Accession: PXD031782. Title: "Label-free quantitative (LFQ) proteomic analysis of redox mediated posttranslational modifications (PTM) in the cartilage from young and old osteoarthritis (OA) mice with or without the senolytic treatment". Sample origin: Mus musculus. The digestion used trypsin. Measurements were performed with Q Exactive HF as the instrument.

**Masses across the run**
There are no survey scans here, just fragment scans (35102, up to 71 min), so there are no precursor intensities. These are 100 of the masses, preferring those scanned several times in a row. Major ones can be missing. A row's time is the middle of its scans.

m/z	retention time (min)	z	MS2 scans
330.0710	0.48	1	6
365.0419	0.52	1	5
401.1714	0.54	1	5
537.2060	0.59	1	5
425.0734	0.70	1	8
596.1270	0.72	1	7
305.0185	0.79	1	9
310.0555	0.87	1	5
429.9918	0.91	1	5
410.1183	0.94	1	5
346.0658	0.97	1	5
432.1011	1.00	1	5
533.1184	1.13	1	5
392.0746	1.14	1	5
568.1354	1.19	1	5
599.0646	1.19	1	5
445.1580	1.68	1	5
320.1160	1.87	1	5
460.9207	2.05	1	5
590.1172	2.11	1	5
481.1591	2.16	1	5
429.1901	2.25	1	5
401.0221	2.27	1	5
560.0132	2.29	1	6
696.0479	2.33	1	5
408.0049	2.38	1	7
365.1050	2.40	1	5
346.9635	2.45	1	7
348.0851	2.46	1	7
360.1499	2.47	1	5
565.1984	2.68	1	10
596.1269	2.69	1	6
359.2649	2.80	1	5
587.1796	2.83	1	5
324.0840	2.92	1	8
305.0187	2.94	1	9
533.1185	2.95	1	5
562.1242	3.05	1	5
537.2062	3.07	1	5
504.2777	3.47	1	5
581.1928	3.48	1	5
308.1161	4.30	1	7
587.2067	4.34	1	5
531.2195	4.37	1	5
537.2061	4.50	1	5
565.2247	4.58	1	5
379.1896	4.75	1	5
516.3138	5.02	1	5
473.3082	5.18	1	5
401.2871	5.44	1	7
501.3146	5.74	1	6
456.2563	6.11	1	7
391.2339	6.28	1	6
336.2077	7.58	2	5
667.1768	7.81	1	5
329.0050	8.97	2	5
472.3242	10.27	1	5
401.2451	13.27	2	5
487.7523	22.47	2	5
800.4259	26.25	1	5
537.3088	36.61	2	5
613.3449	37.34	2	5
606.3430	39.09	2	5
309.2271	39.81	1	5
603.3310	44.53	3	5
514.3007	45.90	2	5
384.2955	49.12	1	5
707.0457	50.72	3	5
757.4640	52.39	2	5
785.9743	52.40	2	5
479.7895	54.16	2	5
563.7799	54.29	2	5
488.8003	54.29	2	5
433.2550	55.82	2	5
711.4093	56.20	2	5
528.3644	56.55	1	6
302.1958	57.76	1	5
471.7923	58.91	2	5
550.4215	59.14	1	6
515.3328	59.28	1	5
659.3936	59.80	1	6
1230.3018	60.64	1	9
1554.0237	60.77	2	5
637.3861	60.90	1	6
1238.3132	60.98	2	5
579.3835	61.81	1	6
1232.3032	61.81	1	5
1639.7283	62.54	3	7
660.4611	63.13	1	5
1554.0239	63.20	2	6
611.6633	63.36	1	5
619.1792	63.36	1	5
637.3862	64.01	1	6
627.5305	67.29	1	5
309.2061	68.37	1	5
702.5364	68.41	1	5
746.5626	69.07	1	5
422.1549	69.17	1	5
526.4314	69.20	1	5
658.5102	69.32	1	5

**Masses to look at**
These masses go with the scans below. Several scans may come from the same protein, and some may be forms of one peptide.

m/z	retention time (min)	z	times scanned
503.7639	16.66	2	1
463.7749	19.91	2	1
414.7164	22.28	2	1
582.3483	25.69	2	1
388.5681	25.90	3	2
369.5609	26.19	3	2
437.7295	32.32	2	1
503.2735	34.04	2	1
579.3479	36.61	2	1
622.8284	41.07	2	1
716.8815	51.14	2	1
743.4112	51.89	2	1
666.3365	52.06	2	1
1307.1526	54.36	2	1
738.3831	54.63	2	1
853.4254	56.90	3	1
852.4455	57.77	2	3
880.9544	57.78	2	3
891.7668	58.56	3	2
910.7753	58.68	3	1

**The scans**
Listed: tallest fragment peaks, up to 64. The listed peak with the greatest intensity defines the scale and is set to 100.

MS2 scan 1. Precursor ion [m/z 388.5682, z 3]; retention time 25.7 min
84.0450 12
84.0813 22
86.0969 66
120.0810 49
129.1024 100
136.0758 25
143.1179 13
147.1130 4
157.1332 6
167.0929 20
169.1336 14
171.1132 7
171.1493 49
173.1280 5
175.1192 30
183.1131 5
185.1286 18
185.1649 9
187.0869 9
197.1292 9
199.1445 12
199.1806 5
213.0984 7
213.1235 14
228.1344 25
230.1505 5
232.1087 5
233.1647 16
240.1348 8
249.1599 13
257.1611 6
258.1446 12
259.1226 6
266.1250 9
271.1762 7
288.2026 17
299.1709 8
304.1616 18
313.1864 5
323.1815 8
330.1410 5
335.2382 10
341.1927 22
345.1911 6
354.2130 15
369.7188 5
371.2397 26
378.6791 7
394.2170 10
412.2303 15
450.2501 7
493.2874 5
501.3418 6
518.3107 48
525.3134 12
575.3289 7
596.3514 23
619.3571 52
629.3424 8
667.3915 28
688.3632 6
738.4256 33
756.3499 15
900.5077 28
Assigned peaks: 129.1024 [y1-18]; 86.0969 [imm. L/I]; 171.1493 [a2]; 738.4256 [y7]; 667.3915 [y6]; 228.1344 [internal VAG]; 596.3514 [y5]; 84.0813 [imm. K-17]; 341.1927 [y2]; 412.2303 [y3]; 525.3134 [y4]; 199.1445 [b2]; 394.2170 [y3-18]; 299.1709 [internal AGVA]; 323.1815 [y2-18]; 313.1864 [internal VAAA]; 369.7188 [y7(2+)]; 147.1130 [y1]
Proposed sequence: VVAGVAAALAH[Carbamidomethyl]K (90%)
From: a variant or close relative of Hemoglobin subunit beta-1 (Hbb-b1, P02088)

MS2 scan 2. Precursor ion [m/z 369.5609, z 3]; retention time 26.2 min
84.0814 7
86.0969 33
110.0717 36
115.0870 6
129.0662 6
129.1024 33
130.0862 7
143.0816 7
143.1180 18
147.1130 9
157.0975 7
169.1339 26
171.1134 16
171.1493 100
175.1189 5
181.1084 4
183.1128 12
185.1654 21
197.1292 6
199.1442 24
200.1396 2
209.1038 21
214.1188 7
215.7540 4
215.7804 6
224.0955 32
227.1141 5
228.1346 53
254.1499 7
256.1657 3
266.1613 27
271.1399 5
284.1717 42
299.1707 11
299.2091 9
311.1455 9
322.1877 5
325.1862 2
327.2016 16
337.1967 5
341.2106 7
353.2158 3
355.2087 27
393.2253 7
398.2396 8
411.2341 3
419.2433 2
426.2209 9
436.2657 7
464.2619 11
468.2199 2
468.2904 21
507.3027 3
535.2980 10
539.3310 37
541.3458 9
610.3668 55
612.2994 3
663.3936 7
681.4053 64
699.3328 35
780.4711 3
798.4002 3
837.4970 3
Relative to scan 1, the neutral mass is about 57.02 Da lighter. Shared peaks include that scan's b2 and y1. Shifted by that mass: scan 1's y2 to 284.1717, y3 to 355.2087, y4 to 468.2904, y5 to 539.3310, y6 to 610.3668.
Assigned peaks: 171.1493 [a2]; 681.4053 [y7]; 610.3668 [y6]; 228.1346 [internal VAG]; 284.1717 [y2]; 539.3310 [y5]; 110.0717 [imm. H]; 129.1024 [y1-18]; 86.0969 [imm. L/I]; 355.2087 [y3]; 266.1613 [y2-18]; 199.1442 [b2]; 468.2904 [y4]; 209.1038 [internal AH]; 143.1180 [internal VA-28]; 171.1134 [internal VA]; 327.2016 [b4]; 299.1707 [internal AGVA]; 299.2091 [a4]; 147.1130 [y1]; 393.2253 [internal ALAH]; 214.1188 [internal AAA]; 84.0814 [imm. K-17]; 341.2106 [y7(2+)]; 143.0816 [internal AA]; 157.0975 [internal GV]; 130.0862 [y1-17]; 115.0870 [internal AA-28]; 129.0662 [internal AG]; 337.1967 [y3-18]; 322.1877 [internal LAH]; 181.1084 [internal AH-28]; 837.4970 [y9]; 256.1657 [internal AAL]; 780.4711 [y8]
Proposed sequence: VVAGVAAALAHK (99%)
From: a variant or close relative of Hemoglobin subunit beta-1 (Hbb-b1, P02088)

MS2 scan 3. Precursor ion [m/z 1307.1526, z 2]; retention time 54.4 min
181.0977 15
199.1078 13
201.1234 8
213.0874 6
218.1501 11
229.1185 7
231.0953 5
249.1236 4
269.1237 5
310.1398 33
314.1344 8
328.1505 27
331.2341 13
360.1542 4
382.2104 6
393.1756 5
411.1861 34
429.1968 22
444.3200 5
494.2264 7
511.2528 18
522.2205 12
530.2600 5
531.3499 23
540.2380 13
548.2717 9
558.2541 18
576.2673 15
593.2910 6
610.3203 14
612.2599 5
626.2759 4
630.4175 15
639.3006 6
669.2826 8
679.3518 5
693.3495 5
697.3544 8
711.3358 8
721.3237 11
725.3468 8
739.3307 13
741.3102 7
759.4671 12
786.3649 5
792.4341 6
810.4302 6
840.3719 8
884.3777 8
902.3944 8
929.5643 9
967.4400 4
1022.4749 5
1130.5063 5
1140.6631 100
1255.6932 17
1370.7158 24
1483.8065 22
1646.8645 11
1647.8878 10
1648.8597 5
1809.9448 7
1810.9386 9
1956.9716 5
Assigned peaks: 1140.6631 [y11]; 310.1398 [internal EPT-18]; 328.1505 [internal EPT]; 1370.7158 [y13]; 531.3499 [y5]; 429.1968 [internal PTET]; 1483.8065 [y14]; 511.2528 [internal PNGLE]; 1255.6932 [y12]; 630.4175 [y6]; 181.0977 [internal PT-18]; 576.2673 [internal PTETF]; 610.3203 [internal PNGLEV]; 199.1078 [internal PT]; 331.2341 [y3]; 739.3307 [internal PTETFY]; 759.4671 [y7]; 218.1501 [y2]; 1646.8645 [y15]; 929.5643 [y9]; 201.1234 [a2]; 229.1185 [b2]; 382.2104 [internal PNGL]; 213.0874 [internal DP]; 639.3006 [b6-18]; 444.3200 [y4]; 269.1237 [internal PNG]; 1130.5063 [b9]; 231.0953 [internal TE]; 786.3649 [b7-18]; 249.1236 [internal TF]; 967.4400 [b8]
Proposed sequence: VEPTETFYYIDDPNGLEVSIIAK (99%)
From: Complement C3 (C3, P01027)

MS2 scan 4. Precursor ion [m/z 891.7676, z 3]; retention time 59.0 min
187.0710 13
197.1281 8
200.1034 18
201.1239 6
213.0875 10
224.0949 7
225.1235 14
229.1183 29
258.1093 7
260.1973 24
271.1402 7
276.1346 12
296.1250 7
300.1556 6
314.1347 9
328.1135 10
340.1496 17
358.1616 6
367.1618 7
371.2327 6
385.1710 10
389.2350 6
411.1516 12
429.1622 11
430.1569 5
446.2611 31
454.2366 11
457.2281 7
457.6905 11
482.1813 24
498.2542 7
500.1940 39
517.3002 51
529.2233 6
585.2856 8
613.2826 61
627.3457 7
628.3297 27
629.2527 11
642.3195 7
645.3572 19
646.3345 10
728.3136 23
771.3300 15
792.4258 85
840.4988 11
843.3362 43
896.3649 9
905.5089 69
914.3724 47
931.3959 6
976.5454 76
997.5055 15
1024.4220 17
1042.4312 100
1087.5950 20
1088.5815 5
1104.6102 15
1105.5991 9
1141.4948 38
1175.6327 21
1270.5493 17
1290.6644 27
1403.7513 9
Assigned peaks: 1042.4312 [b10]; 792.4258 [y7]; 976.5454 [y9]; 905.5089 [y8]; 613.2826 [b6]; 517.3002 [y5]; 914.3724 [b9]; 843.3362 [b8]; 500.1940 [b5]; 1141.4948 [b11]; 446.2611 [y4]; 229.1183 [internal ID]; 1290.6644 [y12]; 628.3297 [y6-17]; 260.1973 [y2]; 728.3136 [b7]; 1175.6327 [y11]; 645.3572 [y6]; 200.1034 [internal AQ]; 1024.4220 [b10-18]; 340.1496 [internal ELD-18]; 1270.5493 [b12]; 1104.6102 [y10]; 187.0710 [internal DA]; 276.1346 [internal FQ]; 411.1516 [b4-18]; 429.1622 [b4]; 328.1135 [b3]; 213.0875 [b2]; 385.1710 [internal PDTA]; 1403.7513 [y13]; 896.3649 [b9-18]; 314.1347 [internal PDT]; 585.2856 [a6]; 296.1250 [internal PDT-18]; 627.3457 [y6-18]; 498.2542 [internal PDTAI]; 457.2281 [internal VELD]; 258.1093 [internal AGE]; 271.1402 [internal AQA]; 300.1556 [internal AID]; 371.2327 [y3-18]; 389.2350 [y3]; 358.1616 [internal ELD]; 201.1239 [internal ID-28]; 430.1569 [internal DDAQ]
Proposed sequence: DPDTAIDDAQVELDAQALFQAGELK (98%)
From: Annexin A5 (Anxa5, P48036)

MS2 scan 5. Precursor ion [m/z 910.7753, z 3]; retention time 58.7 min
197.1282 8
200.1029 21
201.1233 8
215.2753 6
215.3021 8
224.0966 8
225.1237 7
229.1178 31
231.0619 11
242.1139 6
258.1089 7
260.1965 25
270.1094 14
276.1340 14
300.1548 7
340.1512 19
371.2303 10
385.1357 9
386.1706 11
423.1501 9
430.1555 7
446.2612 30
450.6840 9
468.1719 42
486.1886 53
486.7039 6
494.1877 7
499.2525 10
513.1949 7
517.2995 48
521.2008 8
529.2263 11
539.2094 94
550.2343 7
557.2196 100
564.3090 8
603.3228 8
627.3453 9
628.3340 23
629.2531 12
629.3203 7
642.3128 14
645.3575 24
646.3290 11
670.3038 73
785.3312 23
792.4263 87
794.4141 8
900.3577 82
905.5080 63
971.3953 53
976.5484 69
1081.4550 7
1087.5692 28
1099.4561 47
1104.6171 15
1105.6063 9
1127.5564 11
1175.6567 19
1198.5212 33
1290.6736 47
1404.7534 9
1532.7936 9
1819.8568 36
Against scan 4, this peptide measures about 57.02 Da heavier. The peaks in common include that scan's y5, y6, y7, y8, y9, y10, y11 and y12. Moved by the same mass: scan 4's b2 to 270.1094, b3 to 385.1357, b4 to 486.1886, b5 to 557.2196, b6 to 670.3038.
Assigned peaks: 557.2196 [b5]; 539.2094 [b5-18]; 792.4263 [y7]; 900.3577 [b8]; 670.3038 [b6]; 976.5484 [y9]; 905.5080 [y8]; 486.1886 [b4]; 971.3953 [b9]; 517.2995 [y5]; 1290.6736 [y12]; 1099.4561 [b10]; 468.1719 [b4-18]; 1198.5212 [b11]; 229.1178 [internal ID]; 446.2612 [y4]; 260.1965 [y2]; 645.3575 [y6]; 785.3312 [b7]; 628.3340 [y6-17]; 200.1029 [internal AQ]; 1175.6567 [y11]; 1104.6171 [y10]; 276.1340 [internal FQ]; 270.1094 [b2]; 642.3128 [a6]; 529.2263 [a5]; 386.1706 [internal DAQA]; 231.0619 [internal DD]; 371.2303 [y3-18]; 627.3453 [y6-18]; 385.1357 [b3]; 1532.7936 [y14]; 201.1233 [internal ID-28]; 258.1089 [internal AGE]; 430.1555 [internal DDAQ]; 1081.4550 [b10-18]; 300.1548 [internal AID]; 242.1139 [a2]
Proposed sequence: [Carbamidomethyl]-DPDTAIDDAQVELDAQALFQAGELK (70%)
From: Annexin A5 (Anxa5, P48036), if the peptide is right

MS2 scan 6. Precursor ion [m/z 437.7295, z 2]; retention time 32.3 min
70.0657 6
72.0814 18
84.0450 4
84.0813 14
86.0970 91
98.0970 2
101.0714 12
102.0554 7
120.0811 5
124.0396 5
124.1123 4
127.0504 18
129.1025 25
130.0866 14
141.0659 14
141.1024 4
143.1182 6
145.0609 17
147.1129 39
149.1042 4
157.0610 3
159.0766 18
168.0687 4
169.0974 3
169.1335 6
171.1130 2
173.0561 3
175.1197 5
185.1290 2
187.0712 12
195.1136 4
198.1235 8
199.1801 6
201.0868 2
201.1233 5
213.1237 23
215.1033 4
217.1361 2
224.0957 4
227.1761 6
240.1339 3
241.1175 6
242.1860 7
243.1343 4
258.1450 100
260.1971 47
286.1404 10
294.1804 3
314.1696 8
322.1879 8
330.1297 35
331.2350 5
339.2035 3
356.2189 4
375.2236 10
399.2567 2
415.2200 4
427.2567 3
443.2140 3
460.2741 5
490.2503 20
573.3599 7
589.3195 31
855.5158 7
Assigned peaks: 258.1450 [a2]; 86.0970 [imm. L/I]; 260.1971 [y2]; 147.1129 [y1]; 330.1297 [internal VDD]; 589.3195 [y5]; 129.1025 [y1-18]; 490.2503 [y4]; 72.0814 [imm. V]; 145.0609 [a1]; 84.0813 [imm. K-17]; 130.0866 [y1-17]; 286.1404 [b2]; 375.2236 [y3]; 242.1860 [y2-18]; 215.1033 [internal VD]; 173.0561 [b1]; 443.2140 [internal LVDD]
Proposed sequence: [Carbamidomethyl]-DLVDDLK (90%)
From: Annexin A5 (Anxa5, P48036)

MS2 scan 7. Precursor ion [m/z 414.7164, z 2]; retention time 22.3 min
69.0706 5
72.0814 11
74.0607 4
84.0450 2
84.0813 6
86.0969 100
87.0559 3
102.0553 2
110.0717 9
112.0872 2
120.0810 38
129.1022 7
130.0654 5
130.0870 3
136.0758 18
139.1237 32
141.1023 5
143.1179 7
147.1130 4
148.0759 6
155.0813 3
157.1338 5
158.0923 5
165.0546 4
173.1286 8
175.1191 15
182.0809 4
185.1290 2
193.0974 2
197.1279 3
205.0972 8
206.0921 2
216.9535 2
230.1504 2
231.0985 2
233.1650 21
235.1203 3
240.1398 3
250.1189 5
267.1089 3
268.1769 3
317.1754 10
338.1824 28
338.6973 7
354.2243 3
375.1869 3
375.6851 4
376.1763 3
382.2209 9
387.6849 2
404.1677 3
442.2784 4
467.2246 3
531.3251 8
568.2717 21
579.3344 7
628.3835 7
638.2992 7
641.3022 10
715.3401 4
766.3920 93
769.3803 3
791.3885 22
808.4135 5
Assigned peaks: 86.0969 [imm. L/I]; 120.0810 [imm. F]; 233.1650 [a2]; 568.2717 [b5]; 136.0758 [imm. Y]; 129.1022 [y1-18]; 84.0813 [imm. K-17]; 715.3401 [y6]; 147.1130 [y1]; 130.0870 [y1-17]; 87.0559 [imm. N]
Proposed sequence: LFSGYNK (85%)
From: Neuronal acetylcholine receptor subunit alpha-4 (Chrna4, O70174)

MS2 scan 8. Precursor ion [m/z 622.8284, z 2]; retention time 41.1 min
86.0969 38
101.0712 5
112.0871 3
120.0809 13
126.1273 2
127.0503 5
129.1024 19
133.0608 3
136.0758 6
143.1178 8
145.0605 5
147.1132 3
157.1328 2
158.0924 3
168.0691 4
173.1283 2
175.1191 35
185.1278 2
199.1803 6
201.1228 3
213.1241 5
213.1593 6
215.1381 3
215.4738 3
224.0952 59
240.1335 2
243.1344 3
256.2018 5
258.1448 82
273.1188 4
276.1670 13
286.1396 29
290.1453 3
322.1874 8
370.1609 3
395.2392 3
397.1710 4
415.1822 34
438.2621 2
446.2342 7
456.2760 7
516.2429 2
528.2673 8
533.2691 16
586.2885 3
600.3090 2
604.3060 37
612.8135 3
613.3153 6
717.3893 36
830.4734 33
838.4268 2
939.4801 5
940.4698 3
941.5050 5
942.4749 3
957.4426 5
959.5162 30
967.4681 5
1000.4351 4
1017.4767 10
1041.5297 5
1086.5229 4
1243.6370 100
Assigned peaks: 258.1448 [a2]; 86.0969 [imm. L/I]; 604.3060 [y6]; 717.3893 [y7]; 175.1191 [y1]; 415.1822 [b3]; 830.4734 [y8]; 959.5162 [y9]; 286.1396 [b2]; 533.2691 [y5]; 528.2673 [b4]; 446.2342 [y4]; 145.0605 [a1]; 941.5050 [y9-18]; 397.1710 [b3-18]; 273.1188 [y2-17]; 158.0924 [y1-17]; 243.1344 [internal LE]; 112.0871 [imm. R-17]; 290.1453 [y2]; 586.2885 [y6-18]; 215.1381 [internal LE-28]; 157.1328 [internal LA-28]; 185.1278 [internal LA]; 838.4268 [b8-18]; 516.2429 [y5-17]
Proposed sequence: [Carbamidomethyl]-DLELLASGVDR (60%); D[Carbamidomethyl]LELLASGVDR (5%)
These differ only in where the modification sits.
From: Complement C3 (C3, P01027), if the peptide is right

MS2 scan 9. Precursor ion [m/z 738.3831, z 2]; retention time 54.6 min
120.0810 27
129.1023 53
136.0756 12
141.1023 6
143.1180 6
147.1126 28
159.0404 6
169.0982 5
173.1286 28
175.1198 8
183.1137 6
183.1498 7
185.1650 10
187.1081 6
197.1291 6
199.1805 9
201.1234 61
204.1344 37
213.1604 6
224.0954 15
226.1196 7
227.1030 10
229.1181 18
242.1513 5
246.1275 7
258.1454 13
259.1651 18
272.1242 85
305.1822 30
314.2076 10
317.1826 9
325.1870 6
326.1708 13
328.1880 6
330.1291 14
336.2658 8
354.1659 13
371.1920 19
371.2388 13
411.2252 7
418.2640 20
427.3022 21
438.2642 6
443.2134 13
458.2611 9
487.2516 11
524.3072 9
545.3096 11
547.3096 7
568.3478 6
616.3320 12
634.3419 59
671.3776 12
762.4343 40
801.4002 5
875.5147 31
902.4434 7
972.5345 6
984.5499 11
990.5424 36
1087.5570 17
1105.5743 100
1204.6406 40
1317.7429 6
Assigned peaks: 1105.5743 [y10]; 272.1242 [b2]; 201.1234 [internal DL-28]; 634.3419 [y6]; 129.1023 [y1-18]; 1204.6406 [y11]; 762.4343 [y7]; 204.1344 [y2]; 990.5424 [y9]; 875.5147 [y8]; 305.1822 [y3]; 147.1126 [y1]; 418.2640 [y4]; 371.1920 [b3]; 229.1181 [internal DL]; 1087.5570 [y10-18]; 330.1291 [internal VDD]; 443.2134 [internal LVDD]; 616.3320 [y6-18]; 185.1650 [internal LV-28]; 458.2611 [internal LKSE]; 547.3096 [y5]; 187.1081 [y2-17]; 159.0404 [b1]; 328.1880 [internal LVD]; 213.1604 [internal LV]; 972.5345 [y9-18]; 438.2642 [y8(2+)]
Proposed sequence: [Carbamyl]-DLVDDLKSELTGK (90%)
From: Annexin A5 (Anxa5, P48036)

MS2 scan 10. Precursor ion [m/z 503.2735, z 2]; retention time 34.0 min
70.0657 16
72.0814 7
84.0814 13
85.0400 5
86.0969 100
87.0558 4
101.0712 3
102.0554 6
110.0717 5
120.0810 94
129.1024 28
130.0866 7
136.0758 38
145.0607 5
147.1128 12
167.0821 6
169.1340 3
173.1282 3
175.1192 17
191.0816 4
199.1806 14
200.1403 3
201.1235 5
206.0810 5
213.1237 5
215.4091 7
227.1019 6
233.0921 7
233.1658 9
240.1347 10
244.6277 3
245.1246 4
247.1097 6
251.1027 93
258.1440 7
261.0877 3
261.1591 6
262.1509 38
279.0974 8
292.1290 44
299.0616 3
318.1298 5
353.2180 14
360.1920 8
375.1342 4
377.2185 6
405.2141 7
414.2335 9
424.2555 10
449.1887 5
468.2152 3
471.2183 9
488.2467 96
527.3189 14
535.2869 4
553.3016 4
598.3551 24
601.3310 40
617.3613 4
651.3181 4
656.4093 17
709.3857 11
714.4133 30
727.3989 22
Assigned peaks: 86.0969 [imm. L/I]; 488.2467 [y4]; 120.0810 [imm. F]; 292.1290 [b3]; 601.3310 [y5]; 262.1509 [y2]; 714.4133 [y6]; 175.1192 [y1]; 70.0657 [imm. P]; 471.2183 [y4-17]; 233.1658 [internal FL-28]; 405.2141 [b4]; 377.2185 [a4]; 261.1591 [internal FL]; 227.1019 [internal PE]; 102.0554 [imm. E]; 145.0607 [b2]; 245.1246 [y2-17]; 244.6277 [y4(2+)]
Proposed sequence: SGFLLPESR (99%)
From: Mast cell carboxypeptidase A (Cpa3, P15089)

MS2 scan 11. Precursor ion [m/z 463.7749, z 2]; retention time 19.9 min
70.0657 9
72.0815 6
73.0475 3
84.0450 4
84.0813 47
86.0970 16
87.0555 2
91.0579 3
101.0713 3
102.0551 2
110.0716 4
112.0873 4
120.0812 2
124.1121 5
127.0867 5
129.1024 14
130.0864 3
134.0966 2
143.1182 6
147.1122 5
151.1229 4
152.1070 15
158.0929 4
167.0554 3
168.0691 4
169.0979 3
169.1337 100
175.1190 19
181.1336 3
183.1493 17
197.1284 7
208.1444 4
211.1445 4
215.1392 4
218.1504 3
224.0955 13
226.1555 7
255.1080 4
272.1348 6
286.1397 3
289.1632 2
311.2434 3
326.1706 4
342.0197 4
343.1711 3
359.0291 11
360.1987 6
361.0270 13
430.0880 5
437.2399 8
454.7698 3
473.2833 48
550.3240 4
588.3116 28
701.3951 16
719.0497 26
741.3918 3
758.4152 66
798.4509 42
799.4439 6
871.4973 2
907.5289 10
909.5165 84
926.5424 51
Assigned peaks: 926.5424 [parent]; 84.0813 [imm. K-17]; 798.4509 [y7]; 588.3116 [y5]; 86.0970 [imm. L/I]; 701.3951 [y6]; 129.1024 [y1-18]; 70.0657 [imm. P]; 226.1555 [b2]; 147.1122 [y1]; 208.1444 [b2-18]; 311.2434 [a3]; 130.0864 [y1-17]; 218.1504 [y2]; 454.7698 [parent-18(2+)]
Proposed sequence: KPIPSWAK (95%)
From: Inner centromere protein (Incenp, Q9WU62)

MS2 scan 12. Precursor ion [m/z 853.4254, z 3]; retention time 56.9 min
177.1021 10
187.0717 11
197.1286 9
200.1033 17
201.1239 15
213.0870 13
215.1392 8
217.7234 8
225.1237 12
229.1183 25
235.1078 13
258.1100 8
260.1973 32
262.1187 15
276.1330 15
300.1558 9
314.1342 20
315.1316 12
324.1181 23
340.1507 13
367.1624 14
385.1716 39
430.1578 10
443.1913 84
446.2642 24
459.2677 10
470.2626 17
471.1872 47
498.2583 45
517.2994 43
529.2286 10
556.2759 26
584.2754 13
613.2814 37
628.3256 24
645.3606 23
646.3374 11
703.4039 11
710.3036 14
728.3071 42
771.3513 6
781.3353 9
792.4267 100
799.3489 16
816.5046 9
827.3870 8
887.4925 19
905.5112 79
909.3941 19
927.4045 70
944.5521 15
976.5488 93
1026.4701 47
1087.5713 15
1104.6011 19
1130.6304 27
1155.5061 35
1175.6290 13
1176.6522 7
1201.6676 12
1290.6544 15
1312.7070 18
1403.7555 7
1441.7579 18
Relative to scan 4, this peptide measures about 115.03 Da lighter. Shared peaks include that scan's y6, y7, y8, y9, y10, y11, y12 and y13. Shifted by that mass: that scan's b3 to 213.0870 (b2 here), b4 to 314.1342 (b3 here), b5 to 385.1716 (b4 here), b6 to 498.2583 (b5 here), b7 to 613.2814 (b6 here).
Assigned peaks: 792.4267 [y7]; 976.5488 [y9]; 905.5112 [y8]; 927.4045 [b9]; 1026.4701 [b10]; 498.2583 [b5]; 517.2994 [y5]; 728.3071 [b7]; 385.1716 [b4]; 613.2814 [b6]; 1155.5061 [b11]; 260.1973 [y2]; 229.1183 [internal ID]; 446.2642 [y4]; 628.3256 [y6-17]; 645.3606 [y6]; 314.1342 [b3]; 909.3941 [b9-18]; 1104.6011 [y10]; 887.4925 [y8-18]; 200.1033 [internal AQ]; 470.2626 [a5]; 799.3489 [b8]; 201.1239 [internal ID-28]; 276.1330 [internal FQ]; 1087.5713 [y20(2+)]; 1290.6544 [y12]; 367.1624 [b4-18]; 710.3036 [b7-18]; 1175.6290 [y11]; 213.0870 [b2]; 315.1316 [internal DAQ]; 187.0717 [internal DA]; 430.1578 [internal DDAQ]; 781.3353 [b8-18]; 300.1558 [internal AID]; 258.1100 [internal AGE]; 1403.7555 [y13]; 771.3513 [a8]
Proposed sequence: PDTAIDDAQVELDAQALFQAGELK (99%)
From: Annexin A5 (Anxa5, P48036)

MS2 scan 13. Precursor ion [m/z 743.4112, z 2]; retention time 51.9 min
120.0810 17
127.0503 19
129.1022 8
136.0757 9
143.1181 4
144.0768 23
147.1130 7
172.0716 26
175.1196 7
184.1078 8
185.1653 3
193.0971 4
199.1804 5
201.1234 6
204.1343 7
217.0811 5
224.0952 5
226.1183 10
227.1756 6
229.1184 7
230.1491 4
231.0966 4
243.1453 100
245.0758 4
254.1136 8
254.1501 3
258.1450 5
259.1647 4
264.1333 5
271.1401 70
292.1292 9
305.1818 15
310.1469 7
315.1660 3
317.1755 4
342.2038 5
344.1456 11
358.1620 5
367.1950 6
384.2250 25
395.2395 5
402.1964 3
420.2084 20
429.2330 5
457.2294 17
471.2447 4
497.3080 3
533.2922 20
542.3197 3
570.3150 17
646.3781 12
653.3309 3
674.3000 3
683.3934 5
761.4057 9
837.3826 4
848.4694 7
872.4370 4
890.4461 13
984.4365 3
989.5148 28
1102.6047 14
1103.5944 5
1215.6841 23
Assigned peaks: 243.1453 [a2]; 271.1401 [b2]; 989.5148 [y9]; 172.0716 [b1]; 384.2250 [b3]; 1215.6841 [y11]; 144.0768 [a1]; 420.2084 [y4]; 533.2922 [y5]; 457.2294 [internal IVED]; 305.1818 [y3]; 1102.6047 [y10]; 890.4461 [y8]; 646.3781 [y6]; 344.1456 [internal VED]; 761.4057 [y7]; 129.1022 [y1-18]; 254.1136 [b2-17]; 147.1130 [y1]; 204.1343 [y2]; 229.1184 [internal VE]; 201.1234 [internal VE-28]; 227.1756 [internal LI]; 367.1950 [b3-17]; 342.2038 [internal IVE]; 358.1620 [internal EDI]; 199.1804 [internal LI-28]; 217.0811 [internal DT]; 245.0758 [internal ED]; 471.2447 [internal EDII]; 872.4370 [y8-18]; 402.1964 [y4-18]; 497.3080 [b4]
Proposed sequence: [Carbamidomethyl]-NVLIVEDIIDTGK (85%)
From: Hypoxanthine-guanine phosphoribosyltransferase (Hprt1, P00493)

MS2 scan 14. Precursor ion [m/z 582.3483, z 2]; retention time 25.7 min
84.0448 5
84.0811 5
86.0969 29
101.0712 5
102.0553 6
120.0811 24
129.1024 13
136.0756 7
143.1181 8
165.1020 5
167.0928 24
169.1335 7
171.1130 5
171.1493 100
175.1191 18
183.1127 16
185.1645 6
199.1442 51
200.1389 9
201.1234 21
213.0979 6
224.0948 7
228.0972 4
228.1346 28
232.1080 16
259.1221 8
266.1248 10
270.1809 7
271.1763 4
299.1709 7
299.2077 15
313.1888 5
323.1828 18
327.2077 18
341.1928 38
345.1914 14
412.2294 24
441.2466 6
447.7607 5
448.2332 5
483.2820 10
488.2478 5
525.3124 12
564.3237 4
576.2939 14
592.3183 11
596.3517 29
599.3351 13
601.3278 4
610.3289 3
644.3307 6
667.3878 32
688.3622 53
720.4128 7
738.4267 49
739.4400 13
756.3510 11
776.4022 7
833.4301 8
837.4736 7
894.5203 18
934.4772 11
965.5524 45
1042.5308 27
Same neutral mass as scan 1, in a different charge state and at about the same time. Shared peaks include that scan's b2, y2, y3, y4, y5, y6 and y7.
Assigned peaks: 171.1493 [a2]; 199.1442 [b2]; 738.4267 [y7]; 965.5524 [y10]; 341.1928 [y2]; 667.3878 [y6]; 86.0969 [imm. L/I]; 596.3517 [y5]; 228.1346 [internal VAG]; 412.2294 [y3]; 894.5203 [y9]; 323.1828 [y2-18]; 129.1024 [y1-18]; 525.3124 [y4]; 483.2820 [y10(2+)]; 266.1248 [internal AH[Carbamidomethyl]]; 143.1181 [internal VA-28]; 299.1709 [internal AGVA]; 270.1809 [b3]; 84.0811 [imm. K-17]; 447.7607 [y9(2+)]; 313.1888 [internal VAAA]; 171.1130 [internal VA]
Proposed sequence: VVAGVAAALAH[Carbamidomethyl]K (75%)
From: a variant or close relative of Hemoglobin subunit beta-1 (Hbb-b1, P02088), if the peptide is right

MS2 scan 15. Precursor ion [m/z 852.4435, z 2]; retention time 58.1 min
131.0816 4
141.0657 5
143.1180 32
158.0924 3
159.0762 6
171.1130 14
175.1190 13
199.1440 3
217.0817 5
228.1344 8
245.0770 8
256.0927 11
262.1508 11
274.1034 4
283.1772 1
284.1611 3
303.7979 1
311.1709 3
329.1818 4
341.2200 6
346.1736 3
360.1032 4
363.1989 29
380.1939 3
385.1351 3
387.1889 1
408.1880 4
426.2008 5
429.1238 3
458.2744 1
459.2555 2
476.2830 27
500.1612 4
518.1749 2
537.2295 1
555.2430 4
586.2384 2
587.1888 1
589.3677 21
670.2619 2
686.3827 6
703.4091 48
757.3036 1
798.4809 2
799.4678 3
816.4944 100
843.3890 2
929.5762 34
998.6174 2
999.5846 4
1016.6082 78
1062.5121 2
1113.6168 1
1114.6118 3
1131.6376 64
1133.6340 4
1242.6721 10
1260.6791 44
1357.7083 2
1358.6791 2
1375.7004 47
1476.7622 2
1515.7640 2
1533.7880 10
Assigned peaks: 816.4944 [y7]; 1016.6082 [y9]; 1131.6376 [y10]; 703.4091 [y6]; 1375.7004 [y12]; 1260.6791 [y11]; 929.5762 [y8]; 143.1180 [a2]; 363.1989 [y3]; 476.2830 [y4]; 589.3677 [y5]; 171.1130 [b2]; 175.1190 [y1]; 262.1508 [y2]; 256.0927 [internal GTD-18]; 1533.7880 [y14]; 1242.6721 [y11-18]; 228.1344 [b3]; 245.0770 [internal DE]; 159.0762 [internal GT]; 341.2200 [internal ILN]; 686.3827 [y6-17]; 217.0817 [internal TD]; 426.2008 [b5-18]; 141.0657 [internal GT-18]; 555.2430 [b6-18]; 999.5846 [y9-17]; 274.1034 [internal GTD]; 360.1032 [internal DED]; 131.0816 [internal GT-28]; 329.1818 [b4]; 799.4678 [y7-17]; 158.0924 [y1-17]; 1114.6118 [y10-17]; 311.1709 [b4-18]; 346.1736 [y3-17]; 1357.7083 [y12-18]; 1515.7640 [y14-18]; 798.4809 [y7-18]; 459.2555 [y4-17]; 1358.6791 [y12-17]; 1476.7622 [y13]; 670.2619 [b7-18]; 1113.6168 [y10-18]; 387.1889 [internal LGTD]; 458.2744 [y4-18]; 757.3036 [b8-18]
Proposed sequence: GLGTDEDSILNLLTSR (99%)
From: Annexin A5 (Anxa5, P48036)

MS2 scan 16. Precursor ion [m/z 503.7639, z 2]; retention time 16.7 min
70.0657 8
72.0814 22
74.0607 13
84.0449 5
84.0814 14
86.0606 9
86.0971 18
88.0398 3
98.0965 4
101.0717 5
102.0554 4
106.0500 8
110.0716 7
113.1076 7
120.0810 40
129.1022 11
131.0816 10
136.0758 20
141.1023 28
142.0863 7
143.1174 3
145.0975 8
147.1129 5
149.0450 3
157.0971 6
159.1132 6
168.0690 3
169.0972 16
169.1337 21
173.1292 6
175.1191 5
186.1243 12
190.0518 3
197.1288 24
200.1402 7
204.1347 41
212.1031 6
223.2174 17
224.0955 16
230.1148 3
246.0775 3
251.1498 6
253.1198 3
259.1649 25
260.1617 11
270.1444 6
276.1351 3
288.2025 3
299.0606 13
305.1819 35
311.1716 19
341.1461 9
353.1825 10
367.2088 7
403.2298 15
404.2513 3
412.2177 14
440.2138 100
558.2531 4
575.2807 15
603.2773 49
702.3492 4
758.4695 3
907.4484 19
Assigned peaks: nothing assigned
Proposed sequence: no peptide assigned

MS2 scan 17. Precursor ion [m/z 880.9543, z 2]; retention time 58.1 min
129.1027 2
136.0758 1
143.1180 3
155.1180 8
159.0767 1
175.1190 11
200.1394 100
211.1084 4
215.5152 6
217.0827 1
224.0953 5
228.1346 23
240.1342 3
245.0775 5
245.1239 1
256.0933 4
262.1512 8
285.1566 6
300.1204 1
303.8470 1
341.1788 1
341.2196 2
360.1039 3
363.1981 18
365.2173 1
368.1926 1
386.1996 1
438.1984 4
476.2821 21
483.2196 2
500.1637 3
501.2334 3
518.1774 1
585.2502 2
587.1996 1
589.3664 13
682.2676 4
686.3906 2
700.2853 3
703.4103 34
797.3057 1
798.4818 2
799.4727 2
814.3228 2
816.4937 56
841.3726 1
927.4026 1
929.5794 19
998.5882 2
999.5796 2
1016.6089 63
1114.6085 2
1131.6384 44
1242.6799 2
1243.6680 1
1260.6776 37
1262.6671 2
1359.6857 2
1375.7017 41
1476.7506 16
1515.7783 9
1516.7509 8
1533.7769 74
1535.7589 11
Compared with scan 15, the neutral mass is about 57.02 Da heavier. The peaks in common include that scan's y7, y8, y9, y10, y11, y12, y13 and y14. Shifted by that mass: that scan's b2 to 228.1346, b3 to 285.1566, b4 to 386.1996.
Assigned peaks: 200.1394 [a2]; 1533.7769 [y14]; 1016.6089 [y9]; 816.4937 [y7]; 1131.6384 [y10]; 1375.7017 [y12]; 1260.6776 [y11]; 703.4103 [y6]; 228.1346 [b2]; 476.2821 [y4]; 929.5794 [y8]; 363.1981 [y3]; 1476.7506 [y13]; 589.3664 [y5]; 175.1190 [y1]; 1515.7783 [y14-18]; 1516.7509 [y14-17]; 262.1512 [y2]; 285.1566 [b3]; 245.0775 [internal DE]; 501.2334 [b5]; 360.1039 [internal DED]; 1114.6085 [y10-17]; 1242.6799 [y11-18]; 799.4727 [y7-17]; 483.2196 [b5-18]; 999.5796 [y9-17]; 341.2196 [internal ILN]; 814.3228 [b8-18]; 798.4818 [y7-18]; 927.4026 [b9-18]; 159.0767 [internal GT]; 217.0827 [internal TD]; 386.1996 [b4]; 245.1239 [y2-17]; 368.1926 [b4-18]
Proposed sequence: [Carbamidomethyl]-GLGTDEDSILNLLTSR (65%)
From: Annexin A5 (Anxa5, P48036), if the peptide is right

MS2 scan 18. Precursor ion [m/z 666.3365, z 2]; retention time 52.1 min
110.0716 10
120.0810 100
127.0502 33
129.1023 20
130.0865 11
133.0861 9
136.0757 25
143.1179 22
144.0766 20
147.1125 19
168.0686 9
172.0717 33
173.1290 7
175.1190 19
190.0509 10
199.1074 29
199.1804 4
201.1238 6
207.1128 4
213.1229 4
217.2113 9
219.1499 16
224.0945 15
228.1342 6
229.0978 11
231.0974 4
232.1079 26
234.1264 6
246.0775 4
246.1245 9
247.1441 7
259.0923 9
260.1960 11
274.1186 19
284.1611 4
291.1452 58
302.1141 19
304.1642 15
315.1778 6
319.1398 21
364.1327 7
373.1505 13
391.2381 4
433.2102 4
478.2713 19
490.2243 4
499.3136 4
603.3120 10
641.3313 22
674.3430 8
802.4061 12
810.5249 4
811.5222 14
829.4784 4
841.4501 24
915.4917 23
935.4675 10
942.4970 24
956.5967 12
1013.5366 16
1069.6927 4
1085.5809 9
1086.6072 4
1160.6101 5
Assigned peaks: 120.0810 [imm. F]; 291.1452 [a2]; 172.0717 [b1]; 136.0757 [imm. Y]; 942.4970 [y8]; 841.4501 [y7]; 641.3313 [y5]; 319.1398 [b2]; 144.0766 [a1]; 129.1023 [y1-18]; 478.2713 [y4]; 147.1125 [y1]; 302.1141 [b2-17]; 1013.5366 [y9]; 373.1505 [b3-17]; 260.1960 [y2]; 130.0865 [y1-17]; 173.1290 [internal SL-28]; 201.1238 [internal SL]; 1160.6101 [y10]; 391.2381 [y3]
Proposed sequence: [Carbamidomethyl]-NFATSLYSMIK (80%)
From: Annexin A5 (Anxa5, P48036), if the peptide is right

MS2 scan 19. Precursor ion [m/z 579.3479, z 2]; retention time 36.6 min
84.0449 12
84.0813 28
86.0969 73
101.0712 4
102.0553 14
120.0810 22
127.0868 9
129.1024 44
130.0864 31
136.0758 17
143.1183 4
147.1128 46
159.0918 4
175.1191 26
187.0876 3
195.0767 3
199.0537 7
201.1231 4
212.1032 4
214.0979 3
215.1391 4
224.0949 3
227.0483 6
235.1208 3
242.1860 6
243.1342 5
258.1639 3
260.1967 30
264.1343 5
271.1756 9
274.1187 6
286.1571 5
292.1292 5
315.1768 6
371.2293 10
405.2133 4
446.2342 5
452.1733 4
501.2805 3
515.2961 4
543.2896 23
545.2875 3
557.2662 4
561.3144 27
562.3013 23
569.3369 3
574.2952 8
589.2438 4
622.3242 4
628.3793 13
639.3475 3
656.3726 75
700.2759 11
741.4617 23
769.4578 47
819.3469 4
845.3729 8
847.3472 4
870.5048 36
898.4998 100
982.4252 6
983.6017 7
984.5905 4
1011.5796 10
Assigned peaks: 898.4998 [b7]; 656.3726 [b5]; 86.0969 [imm. L/I]; 769.4578 [b6]; 147.1128 [y1]; 129.1024 [y1-18]; 870.5048 [a7]; 130.0864 [y1-17]; 260.1967 [y2]; 84.0813 [imm. K-17]; 543.2896 [b4]; 741.4617 [a6]; 102.0553 [imm. E]; 628.3793 [a5]; 84.0449 [imm. E-18]; 371.2293 [y3-18]; 1011.5796 [b8]; 242.1860 [y2-18]; 243.1342 [internal LE]; 515.2961 [a4]; 215.1391 [internal LE-28]; 639.3475 [b5-17]
Proposed sequence: [Carbamidomethyl]-SRLELLELK (45%); SRLE[Carbamidomethyl]LLELK (5%)
These differ only in where the modification sits.
From: SH3 domain-containing protein 21 (Sh3d21, Q7TSG5), if the peptide is right

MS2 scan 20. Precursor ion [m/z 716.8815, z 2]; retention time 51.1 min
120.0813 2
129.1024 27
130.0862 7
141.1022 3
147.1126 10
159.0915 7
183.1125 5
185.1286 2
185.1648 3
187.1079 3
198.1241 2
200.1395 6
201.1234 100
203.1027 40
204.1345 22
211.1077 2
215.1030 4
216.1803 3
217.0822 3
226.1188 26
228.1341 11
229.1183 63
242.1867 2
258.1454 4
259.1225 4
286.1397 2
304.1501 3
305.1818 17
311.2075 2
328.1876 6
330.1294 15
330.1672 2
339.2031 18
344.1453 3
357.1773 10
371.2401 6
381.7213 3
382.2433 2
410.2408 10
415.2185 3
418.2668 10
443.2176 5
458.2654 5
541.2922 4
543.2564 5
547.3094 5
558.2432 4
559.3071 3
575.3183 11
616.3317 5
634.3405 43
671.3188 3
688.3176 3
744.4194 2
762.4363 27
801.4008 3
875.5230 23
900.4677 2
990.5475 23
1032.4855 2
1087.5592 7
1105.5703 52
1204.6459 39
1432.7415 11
Compared with scan 9, this peptide measures about 43.00 Da lighter. Shared peaks include that scan's y4, y5, y6, y7, y8, y9, y10 and y11. Moved by the same mass: scan 9's b2 to 229.1183, b3 to 328.1876.
Assigned peaks: 201.1234 [a2]; 229.1183 [b2]; 1105.5703 [y10]; 634.3405 [y6]; 1204.6459 [y11]; 129.1024 [y1-18]; 762.4363 [y7]; 990.5475 [y9]; 875.5230 [y8]; 204.1345 [y2]; 305.1818 [y3]; 330.1294 [internal VDD]; 418.2668 [y4]; 147.1126 [y1]; 1087.5592 [y10-18]; 130.0862 [y1-17]; 328.1876 [b3]; 443.2176 [b4]; 616.3317 [y6-18]; 547.3094 [y5]; 558.2432 [b5]; 215.1030 [internal VD]; 187.1079 [y2-17]; 344.1453 [internal DDL]; 381.7213 [y7(2+)]; 415.2185 [a4]; 671.3188 [b6]; 217.0822 [internal SE]; 242.1867 [internal LK]; 330.1672 [internal SEL]; 211.1077 [b2-18]; 744.4194 [y7-18]
Proposed sequence: DLVDDLKSELTGK (99%)
From: Annexin A5 (Anxa5, P48036)

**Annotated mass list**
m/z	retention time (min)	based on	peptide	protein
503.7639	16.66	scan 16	unknown	-
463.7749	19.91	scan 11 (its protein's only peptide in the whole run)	KPIPSWAK	Incenp (rests on one peptide)
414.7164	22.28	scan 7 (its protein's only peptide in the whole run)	LFSGYNK	Chrna4 (rests on one peptide)
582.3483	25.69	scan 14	VVAGVAAALAH[Carbamidomethyl]K (uncertain)	a variant or close relative of Hbb-b1, if the peptide is right
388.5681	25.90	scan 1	VVAGVAAALAH[Carbamidomethyl]K	a variant or close relative of Hbb-b1
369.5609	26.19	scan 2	VVAGVAAALAHK	a variant or close relative of Hbb-b1
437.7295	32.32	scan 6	[Carbamidomethyl]-DLVDDLK	Anxa5
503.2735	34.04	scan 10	SGFLLPESR	Cpa3
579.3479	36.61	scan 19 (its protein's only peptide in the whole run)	[Carbamidomethyl]-SRLELLELK (only a guess)	Sh3d21, if the peptide is right (rests on one peptide)
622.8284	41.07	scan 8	[Carbamidomethyl]-DLELLASGVDR (uncertain)	C3, if the peptide is right
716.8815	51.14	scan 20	DLVDDLKSELTGK	Anxa5
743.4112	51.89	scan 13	[Carbamidomethyl]-NVLIVEDIIDTGK	Hprt1
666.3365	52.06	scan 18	[Carbamidomethyl]-NFATSLYSMIK (uncertain)	Anxa5, if the peptide is right
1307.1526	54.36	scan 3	VEPTETFYYIDDPNGLEVSIIAK	C3
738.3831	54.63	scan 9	[Carbamyl]-DLVDDLKSELTGK	Anxa5
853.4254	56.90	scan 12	PDTAIDDAQVELDAQALFQAGELK	Anxa5
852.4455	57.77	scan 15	GLGTDEDSILNLLTSR	Anxa5
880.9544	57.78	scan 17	[Carbamidomethyl]-GLGTDEDSILNLLTSR (uncertain)	Anxa5, if the peptide is right
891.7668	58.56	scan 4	DPDTAIDDAQVELDAQALFQAGELK	Anxa5
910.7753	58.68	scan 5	[Carbamidomethyl]-DPDTAIDDAQVELDAQALFQAGELK (uncertain)	Anxa5, if the peptide is right

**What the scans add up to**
- Scans 4, 6, 9, 12, 15 and 20: 5 peptides of Annexin A5 (Anxa5, P48036). These scans cover residues 28-43, 62-74 and 160-184 of its 319 residues. Scans 5, 17 and 18 may belong here too.